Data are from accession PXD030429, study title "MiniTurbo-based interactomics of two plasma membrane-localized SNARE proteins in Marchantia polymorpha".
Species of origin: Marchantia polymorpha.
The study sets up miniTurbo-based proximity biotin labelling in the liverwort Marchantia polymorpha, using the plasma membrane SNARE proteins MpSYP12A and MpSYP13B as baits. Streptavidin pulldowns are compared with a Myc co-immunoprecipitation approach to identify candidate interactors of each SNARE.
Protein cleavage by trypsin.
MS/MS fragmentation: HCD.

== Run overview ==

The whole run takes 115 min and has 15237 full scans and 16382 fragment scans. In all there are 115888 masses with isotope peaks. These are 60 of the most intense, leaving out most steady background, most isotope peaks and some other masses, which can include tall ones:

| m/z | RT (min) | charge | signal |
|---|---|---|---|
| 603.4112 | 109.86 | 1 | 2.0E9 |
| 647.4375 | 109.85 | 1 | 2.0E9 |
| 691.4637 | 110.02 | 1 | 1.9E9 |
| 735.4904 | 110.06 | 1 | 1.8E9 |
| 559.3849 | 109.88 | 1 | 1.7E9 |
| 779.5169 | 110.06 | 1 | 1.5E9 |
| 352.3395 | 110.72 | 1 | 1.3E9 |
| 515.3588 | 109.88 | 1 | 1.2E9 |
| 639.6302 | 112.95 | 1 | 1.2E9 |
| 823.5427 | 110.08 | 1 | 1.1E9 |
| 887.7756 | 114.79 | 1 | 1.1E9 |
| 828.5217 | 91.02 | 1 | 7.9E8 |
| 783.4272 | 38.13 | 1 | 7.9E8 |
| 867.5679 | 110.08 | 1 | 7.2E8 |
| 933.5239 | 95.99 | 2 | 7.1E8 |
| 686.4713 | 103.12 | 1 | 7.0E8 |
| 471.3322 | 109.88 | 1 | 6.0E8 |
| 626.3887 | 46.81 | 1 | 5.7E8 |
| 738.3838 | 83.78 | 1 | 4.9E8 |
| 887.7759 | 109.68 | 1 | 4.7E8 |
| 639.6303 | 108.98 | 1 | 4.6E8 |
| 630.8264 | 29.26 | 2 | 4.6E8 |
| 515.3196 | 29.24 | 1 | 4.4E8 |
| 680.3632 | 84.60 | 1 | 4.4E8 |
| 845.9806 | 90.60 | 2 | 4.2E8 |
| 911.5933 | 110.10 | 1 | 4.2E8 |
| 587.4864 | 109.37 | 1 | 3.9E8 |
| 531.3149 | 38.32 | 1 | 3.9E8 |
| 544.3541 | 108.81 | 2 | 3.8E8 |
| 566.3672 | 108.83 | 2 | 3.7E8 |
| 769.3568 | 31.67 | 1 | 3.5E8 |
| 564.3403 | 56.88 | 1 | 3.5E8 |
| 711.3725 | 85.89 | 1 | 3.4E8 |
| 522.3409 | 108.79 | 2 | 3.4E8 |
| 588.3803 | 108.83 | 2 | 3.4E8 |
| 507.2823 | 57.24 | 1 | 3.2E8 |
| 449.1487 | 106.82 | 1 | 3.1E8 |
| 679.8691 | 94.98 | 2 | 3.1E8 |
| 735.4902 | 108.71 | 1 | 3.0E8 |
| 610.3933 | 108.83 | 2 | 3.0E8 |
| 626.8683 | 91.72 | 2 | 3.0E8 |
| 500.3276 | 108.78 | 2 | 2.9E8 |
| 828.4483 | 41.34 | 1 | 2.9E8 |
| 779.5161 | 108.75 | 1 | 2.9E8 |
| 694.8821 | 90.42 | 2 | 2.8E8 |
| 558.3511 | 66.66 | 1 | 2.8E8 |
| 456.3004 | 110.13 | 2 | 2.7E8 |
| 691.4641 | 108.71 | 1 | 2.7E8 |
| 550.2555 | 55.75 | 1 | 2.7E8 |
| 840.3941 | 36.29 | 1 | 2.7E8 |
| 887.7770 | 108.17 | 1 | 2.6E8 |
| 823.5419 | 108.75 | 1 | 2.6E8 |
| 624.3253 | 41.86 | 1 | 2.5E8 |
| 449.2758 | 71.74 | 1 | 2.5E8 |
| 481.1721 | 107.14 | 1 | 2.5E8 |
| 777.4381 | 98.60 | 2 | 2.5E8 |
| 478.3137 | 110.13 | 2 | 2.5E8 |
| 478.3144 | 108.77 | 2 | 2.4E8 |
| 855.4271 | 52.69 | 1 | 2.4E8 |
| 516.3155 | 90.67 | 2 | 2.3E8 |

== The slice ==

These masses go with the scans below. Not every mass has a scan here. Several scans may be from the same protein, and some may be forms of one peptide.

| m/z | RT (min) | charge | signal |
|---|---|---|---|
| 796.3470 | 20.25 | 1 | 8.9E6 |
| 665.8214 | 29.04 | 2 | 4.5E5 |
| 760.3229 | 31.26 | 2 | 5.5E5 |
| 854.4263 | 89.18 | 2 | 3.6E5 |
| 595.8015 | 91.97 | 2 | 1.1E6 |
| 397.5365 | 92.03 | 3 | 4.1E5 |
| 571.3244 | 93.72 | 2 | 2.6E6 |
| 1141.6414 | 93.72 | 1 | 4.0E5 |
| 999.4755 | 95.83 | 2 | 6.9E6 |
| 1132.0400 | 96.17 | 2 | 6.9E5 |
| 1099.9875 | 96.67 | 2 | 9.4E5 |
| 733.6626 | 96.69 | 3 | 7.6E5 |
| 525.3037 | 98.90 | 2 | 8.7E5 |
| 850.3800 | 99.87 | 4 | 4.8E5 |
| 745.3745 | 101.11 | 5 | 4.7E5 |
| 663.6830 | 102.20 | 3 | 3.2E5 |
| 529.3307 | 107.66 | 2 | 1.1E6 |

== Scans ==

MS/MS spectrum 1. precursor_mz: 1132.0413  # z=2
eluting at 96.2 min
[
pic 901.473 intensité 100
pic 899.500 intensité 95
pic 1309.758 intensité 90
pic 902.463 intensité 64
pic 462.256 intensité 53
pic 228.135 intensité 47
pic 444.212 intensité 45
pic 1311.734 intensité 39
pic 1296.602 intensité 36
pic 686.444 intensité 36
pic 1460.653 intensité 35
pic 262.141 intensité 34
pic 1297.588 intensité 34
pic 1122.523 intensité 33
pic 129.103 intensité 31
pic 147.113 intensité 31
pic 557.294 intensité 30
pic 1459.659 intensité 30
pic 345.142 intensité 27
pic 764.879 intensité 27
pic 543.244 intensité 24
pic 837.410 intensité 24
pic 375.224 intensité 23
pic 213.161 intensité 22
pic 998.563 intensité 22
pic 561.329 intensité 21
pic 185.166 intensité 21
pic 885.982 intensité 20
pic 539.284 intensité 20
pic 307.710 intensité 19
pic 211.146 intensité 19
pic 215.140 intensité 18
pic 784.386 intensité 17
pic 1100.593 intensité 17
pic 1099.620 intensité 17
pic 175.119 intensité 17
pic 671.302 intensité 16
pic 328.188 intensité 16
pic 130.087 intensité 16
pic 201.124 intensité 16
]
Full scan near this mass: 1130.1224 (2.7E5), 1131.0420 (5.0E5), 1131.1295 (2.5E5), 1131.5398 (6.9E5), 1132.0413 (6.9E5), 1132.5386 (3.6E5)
Proposed peptide: SSENGLTLYSNGHPNEVSLDK via the M+2 peak
Confidence: strong
Assigned peaks:
y1-18: 129.103
y1-17: 130.087
y1: 147.113
y2: 262.141
y3: 375.224
y4: 462.256
y5: 561.329
b7-18: 671.302
b8-18: 784.386
y15(2+): 837.410
y8: 901.473
prec-17(2+): 1122.523
y12: 1296.602
y13: 1459.659
y13 iso1: 1460.653

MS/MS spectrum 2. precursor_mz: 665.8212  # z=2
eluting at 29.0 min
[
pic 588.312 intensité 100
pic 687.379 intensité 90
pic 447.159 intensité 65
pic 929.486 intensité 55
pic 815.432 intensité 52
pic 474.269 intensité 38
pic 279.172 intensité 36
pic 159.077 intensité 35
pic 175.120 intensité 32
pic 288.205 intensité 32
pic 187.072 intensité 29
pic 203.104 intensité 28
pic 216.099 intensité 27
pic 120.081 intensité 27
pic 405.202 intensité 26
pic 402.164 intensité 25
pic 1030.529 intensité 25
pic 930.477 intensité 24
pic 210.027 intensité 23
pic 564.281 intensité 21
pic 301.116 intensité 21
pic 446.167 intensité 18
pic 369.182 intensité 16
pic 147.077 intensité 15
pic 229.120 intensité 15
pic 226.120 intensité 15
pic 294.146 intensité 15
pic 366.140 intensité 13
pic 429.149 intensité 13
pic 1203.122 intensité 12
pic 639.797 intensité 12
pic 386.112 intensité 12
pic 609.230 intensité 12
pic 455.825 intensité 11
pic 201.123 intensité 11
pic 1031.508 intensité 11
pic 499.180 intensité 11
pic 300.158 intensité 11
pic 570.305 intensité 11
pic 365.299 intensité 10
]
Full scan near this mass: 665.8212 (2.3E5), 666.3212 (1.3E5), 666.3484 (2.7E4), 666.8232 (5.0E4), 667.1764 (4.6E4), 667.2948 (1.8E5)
Proposed peptide: DANTNQVNGEIR
Confidence: very strong
Assigned peaks:
a2: 159.077
y1: 175.120
b2: 187.072
internal NT: 216.099
y2: 288.205
internal GEI: 300.158
b3: 301.116
b4: 402.164
y4: 474.269
b5-17: 499.180
y10-17(2+): 564.281
y5-18: 570.305
y5: 588.312
y6: 687.379
y7: 815.432
y8: 929.486
y9: 1030.529

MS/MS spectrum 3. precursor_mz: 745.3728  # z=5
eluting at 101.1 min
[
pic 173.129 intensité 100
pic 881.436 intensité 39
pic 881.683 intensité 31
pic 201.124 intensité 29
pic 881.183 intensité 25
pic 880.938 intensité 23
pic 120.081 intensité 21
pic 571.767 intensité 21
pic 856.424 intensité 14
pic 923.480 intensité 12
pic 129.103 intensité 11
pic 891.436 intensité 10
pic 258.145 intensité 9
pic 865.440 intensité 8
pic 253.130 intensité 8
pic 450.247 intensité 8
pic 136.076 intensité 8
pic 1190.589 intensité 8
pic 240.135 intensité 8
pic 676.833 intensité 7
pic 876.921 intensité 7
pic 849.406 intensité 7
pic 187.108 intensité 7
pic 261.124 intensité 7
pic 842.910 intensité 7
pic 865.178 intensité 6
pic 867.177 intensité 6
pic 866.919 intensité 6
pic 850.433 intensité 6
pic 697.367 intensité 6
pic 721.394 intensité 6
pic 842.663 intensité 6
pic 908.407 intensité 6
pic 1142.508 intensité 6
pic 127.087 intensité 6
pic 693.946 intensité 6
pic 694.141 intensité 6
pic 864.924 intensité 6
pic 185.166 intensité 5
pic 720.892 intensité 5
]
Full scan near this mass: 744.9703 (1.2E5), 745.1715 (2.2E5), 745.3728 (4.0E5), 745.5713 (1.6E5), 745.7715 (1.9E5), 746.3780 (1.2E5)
Proposed peptide: SLGPSEVLHEPTADTLM(ox)SKPYVPLPHDVEDFGAR via the M+2 peak
Confidence: weak
Assigned peaks:
F immonium: 120.081
Y immonium: 136.076
a2: 173.129
b2: 201.124
b3-18: 240.135
b3: 258.145
internal LM(ox): 261.124
y4: 450.247
y10(2+): 571.767
y12(2+): 676.833
y15(2+): 856.424
y24(3+): 891.436
y8: 908.407
y10: 1142.508

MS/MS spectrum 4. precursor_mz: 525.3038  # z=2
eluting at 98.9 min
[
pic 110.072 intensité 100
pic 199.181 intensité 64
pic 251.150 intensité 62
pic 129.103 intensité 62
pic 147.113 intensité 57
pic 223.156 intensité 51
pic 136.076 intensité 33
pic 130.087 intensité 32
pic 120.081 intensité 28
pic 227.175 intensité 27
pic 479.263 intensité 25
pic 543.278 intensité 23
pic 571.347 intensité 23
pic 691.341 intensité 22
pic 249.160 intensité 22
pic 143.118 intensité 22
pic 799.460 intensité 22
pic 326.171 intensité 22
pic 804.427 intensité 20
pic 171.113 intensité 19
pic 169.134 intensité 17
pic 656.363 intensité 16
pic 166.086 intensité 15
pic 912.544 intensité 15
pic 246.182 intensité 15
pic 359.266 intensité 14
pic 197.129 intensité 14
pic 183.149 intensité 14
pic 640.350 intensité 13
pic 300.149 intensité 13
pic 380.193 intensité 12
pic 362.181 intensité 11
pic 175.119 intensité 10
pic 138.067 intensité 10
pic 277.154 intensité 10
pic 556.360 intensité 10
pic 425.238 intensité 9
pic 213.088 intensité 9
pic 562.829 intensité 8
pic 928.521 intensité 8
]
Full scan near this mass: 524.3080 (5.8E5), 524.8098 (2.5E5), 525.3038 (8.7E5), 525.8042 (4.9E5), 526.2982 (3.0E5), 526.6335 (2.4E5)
Proposed peptide: HLEVPDLVK
Confidence: very strong
Assigned peaks:
H immonium: 110.072
y1-18: 129.103
y1-17: 130.087
y1: 147.113
internal VP-28: 169.134
internal VP: 197.129
internal PD: 213.088
a2: 223.156
y2: 246.182
b2: 251.150
internal EVP: 326.171
y3: 359.266
b3-18: 362.181
b3: 380.193
internal VPDL: 425.238
b4: 479.263
y5: 571.347
b6: 691.341
y7: 799.460
b7: 804.427
y8: 912.544

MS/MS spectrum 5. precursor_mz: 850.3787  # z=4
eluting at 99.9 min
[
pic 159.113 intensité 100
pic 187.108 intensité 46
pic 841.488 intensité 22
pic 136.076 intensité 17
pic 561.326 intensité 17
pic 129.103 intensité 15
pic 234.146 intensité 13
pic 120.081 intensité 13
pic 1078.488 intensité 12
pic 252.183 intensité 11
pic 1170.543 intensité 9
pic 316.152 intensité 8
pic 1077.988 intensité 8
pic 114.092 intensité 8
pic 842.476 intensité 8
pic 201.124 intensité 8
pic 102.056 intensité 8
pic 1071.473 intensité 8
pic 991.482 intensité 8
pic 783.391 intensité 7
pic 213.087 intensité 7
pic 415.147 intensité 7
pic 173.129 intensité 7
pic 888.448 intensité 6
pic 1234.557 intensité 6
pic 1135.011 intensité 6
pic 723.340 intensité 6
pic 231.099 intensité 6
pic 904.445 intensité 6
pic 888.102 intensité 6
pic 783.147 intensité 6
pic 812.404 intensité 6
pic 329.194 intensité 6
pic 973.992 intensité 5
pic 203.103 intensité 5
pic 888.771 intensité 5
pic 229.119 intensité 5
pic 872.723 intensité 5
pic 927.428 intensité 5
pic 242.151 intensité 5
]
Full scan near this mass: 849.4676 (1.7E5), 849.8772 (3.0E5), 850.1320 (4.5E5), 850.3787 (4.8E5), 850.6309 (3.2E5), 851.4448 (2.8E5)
Proposed peptide: SVETSDYFEAISEEKMDSEEVSSAHFVESK via the M+2 peak
Confidence: weak
Assigned peaks:
E immonium: 102.056
F immonium: 120.081
y1-18: 129.103
Y immonium: 136.076
a2: 159.113
internal IS-28: 173.129
b2: 187.108
internal IS: 201.124
internal ET-28: 203.103
internal ET-18: 213.087
internal VE: 229.119
internal ET: 231.099
y2: 234.146
b3: 316.152
y8: 904.445
y9: 991.482
y19(2+): 1077.988
y19(2+) iso1: 1078.488
y22(2+): 1234.557

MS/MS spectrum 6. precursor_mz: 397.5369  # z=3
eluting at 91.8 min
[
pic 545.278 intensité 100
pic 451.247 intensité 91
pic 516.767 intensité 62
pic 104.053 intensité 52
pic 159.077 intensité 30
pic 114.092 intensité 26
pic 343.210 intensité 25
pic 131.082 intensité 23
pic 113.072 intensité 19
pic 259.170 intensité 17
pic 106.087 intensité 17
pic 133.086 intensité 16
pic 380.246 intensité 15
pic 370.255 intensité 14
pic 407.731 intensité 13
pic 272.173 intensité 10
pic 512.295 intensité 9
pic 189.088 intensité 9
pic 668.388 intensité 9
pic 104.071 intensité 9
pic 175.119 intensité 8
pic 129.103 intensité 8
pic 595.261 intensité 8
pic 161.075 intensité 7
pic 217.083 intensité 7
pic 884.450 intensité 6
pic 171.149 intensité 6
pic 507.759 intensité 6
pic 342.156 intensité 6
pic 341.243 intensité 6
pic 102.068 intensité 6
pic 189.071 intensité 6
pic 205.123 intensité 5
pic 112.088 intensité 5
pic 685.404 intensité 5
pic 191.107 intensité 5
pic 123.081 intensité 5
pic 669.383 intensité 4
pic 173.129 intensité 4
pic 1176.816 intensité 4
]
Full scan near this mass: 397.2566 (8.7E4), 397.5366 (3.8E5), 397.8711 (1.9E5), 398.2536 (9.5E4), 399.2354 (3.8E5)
Proposed peptide: TGMSEGVTRPR
Confidence: very strong
Assigned peaks:
M immonium: 104.053
R-17 immonium: 112.088
a2: 131.082
b2: 159.077
internal GM-28: 161.075
y1: 175.119
internal GM: 189.071
internal SE-28: 189.088
internal SE: 217.083
y2: 272.173
y6(2+): 343.210
y7(2+): 407.731
y8(2+): 451.247
y9-18(2+): 507.759
y4-17: 512.295
y9(2+): 516.767
y10(2+): 545.278
y6-17: 668.388

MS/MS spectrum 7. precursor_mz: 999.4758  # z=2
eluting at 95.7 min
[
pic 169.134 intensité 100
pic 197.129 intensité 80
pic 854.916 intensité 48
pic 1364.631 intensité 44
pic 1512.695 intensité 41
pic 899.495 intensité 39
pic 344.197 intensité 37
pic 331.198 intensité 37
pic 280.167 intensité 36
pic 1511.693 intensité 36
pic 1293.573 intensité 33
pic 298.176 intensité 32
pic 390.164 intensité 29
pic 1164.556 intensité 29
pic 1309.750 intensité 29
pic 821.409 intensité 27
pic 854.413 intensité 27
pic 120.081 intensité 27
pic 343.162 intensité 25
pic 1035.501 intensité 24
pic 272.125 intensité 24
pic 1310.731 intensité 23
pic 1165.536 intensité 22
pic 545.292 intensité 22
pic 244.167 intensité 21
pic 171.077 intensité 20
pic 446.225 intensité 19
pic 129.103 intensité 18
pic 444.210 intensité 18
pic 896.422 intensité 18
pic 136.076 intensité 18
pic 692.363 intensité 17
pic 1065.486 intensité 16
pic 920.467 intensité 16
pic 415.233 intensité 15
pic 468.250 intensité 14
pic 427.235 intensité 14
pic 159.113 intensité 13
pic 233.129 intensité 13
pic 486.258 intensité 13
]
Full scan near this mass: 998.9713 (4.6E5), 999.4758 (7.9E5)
Proposed peptide: TSTPVFAEEDVEFVDSPK via the M+1 peak
Confidence: very strong
Assigned peaks:
F immonium: 120.081
y1-18: 129.103
internal PV-28: 169.134
b2-18: 171.077
internal PV: 197.129
y2: 244.167
b3-18: 272.125
internal TPV-18: 280.167
internal TPV: 298.176
y3: 331.198
internal PVF: 344.197
internal PVFA: 415.233
y4: 446.225
b5-18: 468.250
b5: 486.258
y5: 545.292
y6: 692.363
y7: 821.409
y15(2+): 854.413
y15(2+) iso1: 854.916
y16-17(2+): 896.422
y8: 920.467
y9: 1035.501
y10: 1164.556
y11: 1293.573
y12: 1364.631
y13: 1511.693
y13 iso1: 1512.695

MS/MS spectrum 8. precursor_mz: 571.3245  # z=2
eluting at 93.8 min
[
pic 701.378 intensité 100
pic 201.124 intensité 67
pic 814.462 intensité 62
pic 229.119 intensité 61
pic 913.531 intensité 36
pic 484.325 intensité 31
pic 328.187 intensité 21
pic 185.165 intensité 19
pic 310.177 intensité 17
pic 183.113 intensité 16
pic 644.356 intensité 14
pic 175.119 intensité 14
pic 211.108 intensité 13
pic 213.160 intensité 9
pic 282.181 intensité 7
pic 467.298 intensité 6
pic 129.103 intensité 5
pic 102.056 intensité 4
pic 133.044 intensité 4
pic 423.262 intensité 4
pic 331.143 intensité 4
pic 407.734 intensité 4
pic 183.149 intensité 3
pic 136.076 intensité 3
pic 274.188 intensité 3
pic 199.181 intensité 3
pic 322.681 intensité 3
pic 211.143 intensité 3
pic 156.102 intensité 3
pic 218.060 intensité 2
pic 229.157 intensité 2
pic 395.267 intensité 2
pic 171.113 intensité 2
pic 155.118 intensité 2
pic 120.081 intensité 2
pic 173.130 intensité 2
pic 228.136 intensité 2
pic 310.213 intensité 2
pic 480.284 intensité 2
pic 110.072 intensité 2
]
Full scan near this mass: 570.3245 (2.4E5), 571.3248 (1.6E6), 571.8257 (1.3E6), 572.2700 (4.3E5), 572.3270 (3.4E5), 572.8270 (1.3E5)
Proposed peptide: EVVLGC(cam)PIVR
Confidence: very strong
Assigned peaks:
a1: 102.056
C(cam) immonium: 133.044
internal LG: 171.113
y1: 175.119
internal PI-28: 183.149
internal VL-28: 185.165
a2: 201.124
b2-18: 211.108
internal PI: 211.143
internal VL: 213.160
internal GC(cam): 218.060
b2: 229.119
y2: 274.188
b3-18: 310.177
internal PIV: 310.213
y5(2+): 322.681
b3: 328.187
internal LGC(cam): 331.143
y7(2+): 407.734
b4-18: 423.262
y4-17: 467.298
b5-18: 480.284
y4: 484.325
y5: 644.356
y6: 701.378
y7: 814.462
y8: 913.531

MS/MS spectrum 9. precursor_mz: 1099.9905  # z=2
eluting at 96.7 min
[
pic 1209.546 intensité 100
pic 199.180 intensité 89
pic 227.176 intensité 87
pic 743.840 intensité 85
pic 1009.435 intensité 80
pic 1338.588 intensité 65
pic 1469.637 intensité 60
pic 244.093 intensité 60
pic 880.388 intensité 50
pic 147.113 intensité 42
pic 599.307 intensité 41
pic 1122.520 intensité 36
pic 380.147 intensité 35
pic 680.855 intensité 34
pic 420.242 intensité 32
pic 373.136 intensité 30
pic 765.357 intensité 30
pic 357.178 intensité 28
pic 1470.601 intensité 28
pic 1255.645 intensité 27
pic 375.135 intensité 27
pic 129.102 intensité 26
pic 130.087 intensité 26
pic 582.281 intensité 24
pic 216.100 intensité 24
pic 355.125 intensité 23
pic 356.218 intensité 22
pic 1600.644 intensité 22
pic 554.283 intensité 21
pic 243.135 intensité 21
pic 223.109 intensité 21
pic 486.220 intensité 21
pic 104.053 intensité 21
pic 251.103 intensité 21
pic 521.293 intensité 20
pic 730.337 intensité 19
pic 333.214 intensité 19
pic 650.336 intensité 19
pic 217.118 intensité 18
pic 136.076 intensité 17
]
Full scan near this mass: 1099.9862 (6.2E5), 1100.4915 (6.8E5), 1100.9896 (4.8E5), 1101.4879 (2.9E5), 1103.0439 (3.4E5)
Proposed peptide: ILENEMMESLEDDETSSVK
Confidence: very strong
Assigned peaks:
M immonium: 104.053
y1-18: 129.102
y1-17: 130.087
y1: 147.113
a2: 199.180
internal EN-28: 216.100
b2: 227.176
internal LE: 243.135
internal EN: 244.093
y3: 333.214
internal ENE-18: 355.125
b3: 356.218
internal LEN: 357.178
internal ENE: 373.136
internal NEM: 375.135
y4: 420.242
internal LENE: 486.220
y5: 521.293
b5-17: 582.281
b5: 599.307
y6: 650.336
b6: 730.337
y7: 765.357
y8: 880.388
y9: 1009.435
y10: 1122.520
y11: 1209.546
y12: 1338.588
y13: 1469.637

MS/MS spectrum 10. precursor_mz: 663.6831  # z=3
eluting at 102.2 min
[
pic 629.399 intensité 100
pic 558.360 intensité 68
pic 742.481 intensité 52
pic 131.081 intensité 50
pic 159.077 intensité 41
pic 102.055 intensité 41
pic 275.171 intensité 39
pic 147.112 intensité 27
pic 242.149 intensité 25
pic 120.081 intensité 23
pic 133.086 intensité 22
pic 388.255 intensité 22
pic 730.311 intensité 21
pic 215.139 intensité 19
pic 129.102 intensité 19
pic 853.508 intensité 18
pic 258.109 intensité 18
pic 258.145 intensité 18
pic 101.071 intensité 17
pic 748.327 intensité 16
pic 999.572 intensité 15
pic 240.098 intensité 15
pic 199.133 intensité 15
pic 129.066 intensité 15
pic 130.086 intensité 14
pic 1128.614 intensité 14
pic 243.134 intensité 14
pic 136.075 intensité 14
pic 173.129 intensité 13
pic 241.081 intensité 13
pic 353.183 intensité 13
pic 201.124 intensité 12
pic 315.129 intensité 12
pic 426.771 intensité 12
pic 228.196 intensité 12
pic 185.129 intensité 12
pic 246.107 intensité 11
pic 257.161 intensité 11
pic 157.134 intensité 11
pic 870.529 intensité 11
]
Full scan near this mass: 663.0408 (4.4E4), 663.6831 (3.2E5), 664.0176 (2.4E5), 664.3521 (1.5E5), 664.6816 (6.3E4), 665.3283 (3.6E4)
Proposed peptide: SASSLC(cam)AALEEQLAGLIQK
Confidence: very strong
Assigned peaks:
Q immonium: 101.071
E immonium: 102.055
internal AG: 129.066
y1-18: 129.102
y1-17: 130.086
a2: 131.081
y1: 147.112
internal AL-28: 157.134
b2: 159.077
internal SL-28: 173.129
internal AL: 185.129
internal SL: 201.124
internal LE-28: 215.139
internal EQ-18: 240.098
internal QL: 242.149
internal LE: 243.134
b3: 246.107
y2-18: 257.161
internal EQ: 258.109
y2-17: 258.145
y2: 275.171
b4-18: 315.129
y3: 388.255
y5: 558.360
y6: 629.399
b8-18: 730.311
y7: 742.481
b8: 748.327
y8-17: 853.508
y8: 870.529
y9: 999.572
y10: 1128.614

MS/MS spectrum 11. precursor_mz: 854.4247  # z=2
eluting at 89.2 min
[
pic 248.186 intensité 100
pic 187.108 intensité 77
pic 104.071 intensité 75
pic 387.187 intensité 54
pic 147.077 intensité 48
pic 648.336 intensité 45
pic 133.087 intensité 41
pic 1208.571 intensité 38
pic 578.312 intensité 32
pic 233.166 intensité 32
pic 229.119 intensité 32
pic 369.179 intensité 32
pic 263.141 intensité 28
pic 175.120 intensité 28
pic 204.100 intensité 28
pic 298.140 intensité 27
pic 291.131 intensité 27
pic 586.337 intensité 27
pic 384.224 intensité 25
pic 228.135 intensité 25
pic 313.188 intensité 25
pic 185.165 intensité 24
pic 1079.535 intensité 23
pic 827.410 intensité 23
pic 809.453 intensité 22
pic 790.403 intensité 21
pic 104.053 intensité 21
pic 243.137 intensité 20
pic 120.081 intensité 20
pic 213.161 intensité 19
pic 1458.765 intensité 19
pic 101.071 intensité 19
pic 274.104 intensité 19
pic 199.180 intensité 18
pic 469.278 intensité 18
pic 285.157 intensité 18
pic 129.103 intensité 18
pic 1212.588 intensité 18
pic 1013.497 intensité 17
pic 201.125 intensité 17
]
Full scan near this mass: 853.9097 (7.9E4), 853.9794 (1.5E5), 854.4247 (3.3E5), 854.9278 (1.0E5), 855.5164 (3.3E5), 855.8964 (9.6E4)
Proposed peptide: IDSAIEESSKPFISGQ
Confidence: very strong
Assigned peaks:
Q immonium: 101.071
F immonium: 120.081
y1: 147.077
a2: 201.125
y2: 204.100
b2: 229.119
y3-17: 274.104
y3: 291.131
b3-18: 298.140
internal SKP: 313.188
b4-18: 369.179
b4: 387.187
y6: 648.336
y10: 1079.535
y11: 1208.571

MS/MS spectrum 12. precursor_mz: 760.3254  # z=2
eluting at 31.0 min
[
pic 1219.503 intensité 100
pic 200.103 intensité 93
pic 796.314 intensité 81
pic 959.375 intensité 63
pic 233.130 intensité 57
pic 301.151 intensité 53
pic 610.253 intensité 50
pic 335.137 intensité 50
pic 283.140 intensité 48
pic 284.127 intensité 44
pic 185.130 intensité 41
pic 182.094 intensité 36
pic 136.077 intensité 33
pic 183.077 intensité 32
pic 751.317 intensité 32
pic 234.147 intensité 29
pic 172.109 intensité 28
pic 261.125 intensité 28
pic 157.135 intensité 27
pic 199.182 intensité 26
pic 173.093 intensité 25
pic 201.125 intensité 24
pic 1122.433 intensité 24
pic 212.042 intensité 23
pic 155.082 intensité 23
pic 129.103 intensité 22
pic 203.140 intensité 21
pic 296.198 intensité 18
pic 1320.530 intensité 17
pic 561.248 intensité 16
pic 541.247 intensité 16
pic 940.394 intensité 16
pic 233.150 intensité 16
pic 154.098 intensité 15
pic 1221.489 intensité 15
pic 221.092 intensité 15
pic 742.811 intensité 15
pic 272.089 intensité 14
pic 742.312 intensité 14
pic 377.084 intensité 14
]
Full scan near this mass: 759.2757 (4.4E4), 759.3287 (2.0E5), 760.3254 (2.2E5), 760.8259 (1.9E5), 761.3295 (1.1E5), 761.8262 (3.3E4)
Proposed peptide: QATPYYGC(cam)ESESK
Confidence: very strong
Assigned peaks:
y1-18: 129.103
Y immonium: 136.077
internal AT-18: 155.082
a2: 172.109
internal AT: 173.093
b2-18: 182.094
b2-17: 183.077
b2: 200.103
internal YG: 221.092
internal PY-28: 233.130
y2: 234.147
internal PY: 261.125
b3-18: 283.140
b3-17: 284.127
b3: 301.151
y5-18: 561.248
y10(2+): 610.253
prec-18(2+): 751.317
y7: 796.314
y8: 959.375
y9: 1122.433
y10: 1219.503
y11: 1320.530

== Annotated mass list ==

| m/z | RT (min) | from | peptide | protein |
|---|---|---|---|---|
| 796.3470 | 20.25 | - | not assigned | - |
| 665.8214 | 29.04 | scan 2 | DANTNQVNGEIR | Uncharacterized protein (A0AAF6AT26) |
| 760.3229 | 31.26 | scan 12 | QATPYYGC(cam)ESESK | Uncharacterized protein (A0AAF6AT26) |
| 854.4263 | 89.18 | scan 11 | IDSAIEESSKPFISGQ | Uncharacterized protein (A0AAF6AT26) |
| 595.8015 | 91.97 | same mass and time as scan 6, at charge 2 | TGMSEGVTRPR | Uncharacterized protein (A0AAF6AT26) |
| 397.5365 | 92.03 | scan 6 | TGMSEGVTRPR | Uncharacterized protein (A0AAF6AT26) |
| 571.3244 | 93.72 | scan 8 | EVVLGC(cam)PIVR | Uncharacterized protein (A0AAF6AT26) |
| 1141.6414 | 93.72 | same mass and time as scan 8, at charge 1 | EVVLGC(cam)PIVR | Uncharacterized protein (A0AAF6AT26) |
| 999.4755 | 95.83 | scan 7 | TSTPVFAEEDVEFVDSPK via the M+1 peak | Uncharacterized protein (A0AAF6AT26) |
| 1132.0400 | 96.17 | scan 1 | SSENGLTLYSNGHPNEVSLDK via the M+2 peak | Uncharacterized protein (A0AAF6AT26) |
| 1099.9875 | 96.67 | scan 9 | ILENEMMESLEDDETSSVK | Uncharacterized protein (A0AAF6AT26) |
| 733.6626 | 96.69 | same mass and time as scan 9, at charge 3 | ILENEMMESLEDDETSSVK | Uncharacterized protein (A0AAF6AT26) |
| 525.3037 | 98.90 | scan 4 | HLEVPDLVK | Uncharacterized protein (A0AAF6AT26) |
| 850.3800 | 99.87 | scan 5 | SVETSDYFEAISEEKMDSEEVSSAHFVESK via the M+2 peak (uncertain) | Uncharacterized protein (A0AAF6AT26), if the peptide is right |
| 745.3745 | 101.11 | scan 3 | SLGPSEVLHEPTADTLM(ox)SKPYVPLPHDVEDFGAR via the M+2 peak (uncertain) | Uncharacterized protein (A0AAF6AT26), if the peptide is right |
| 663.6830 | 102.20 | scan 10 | SASSLC(cam)AALEEQLAGLIQK | Uncharacterized protein (A0AAF6AT26) |
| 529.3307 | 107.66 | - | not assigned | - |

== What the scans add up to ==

- Scans 1, 2, 4, 6, 7, 8, 9, 10, 11 and 12: 10 peptides of Uncharacterized protein (Mp_1g22270, A0AAF6AT26). These scans cover residues 1240-1248, 1548-1560, 1579-1597, 1750-1759, 1765-1775, 1787-1821, 1893-1904, 1908-1928 and 1931-1948 of its 3161 residues. Scans 3 and 5 may belong here too.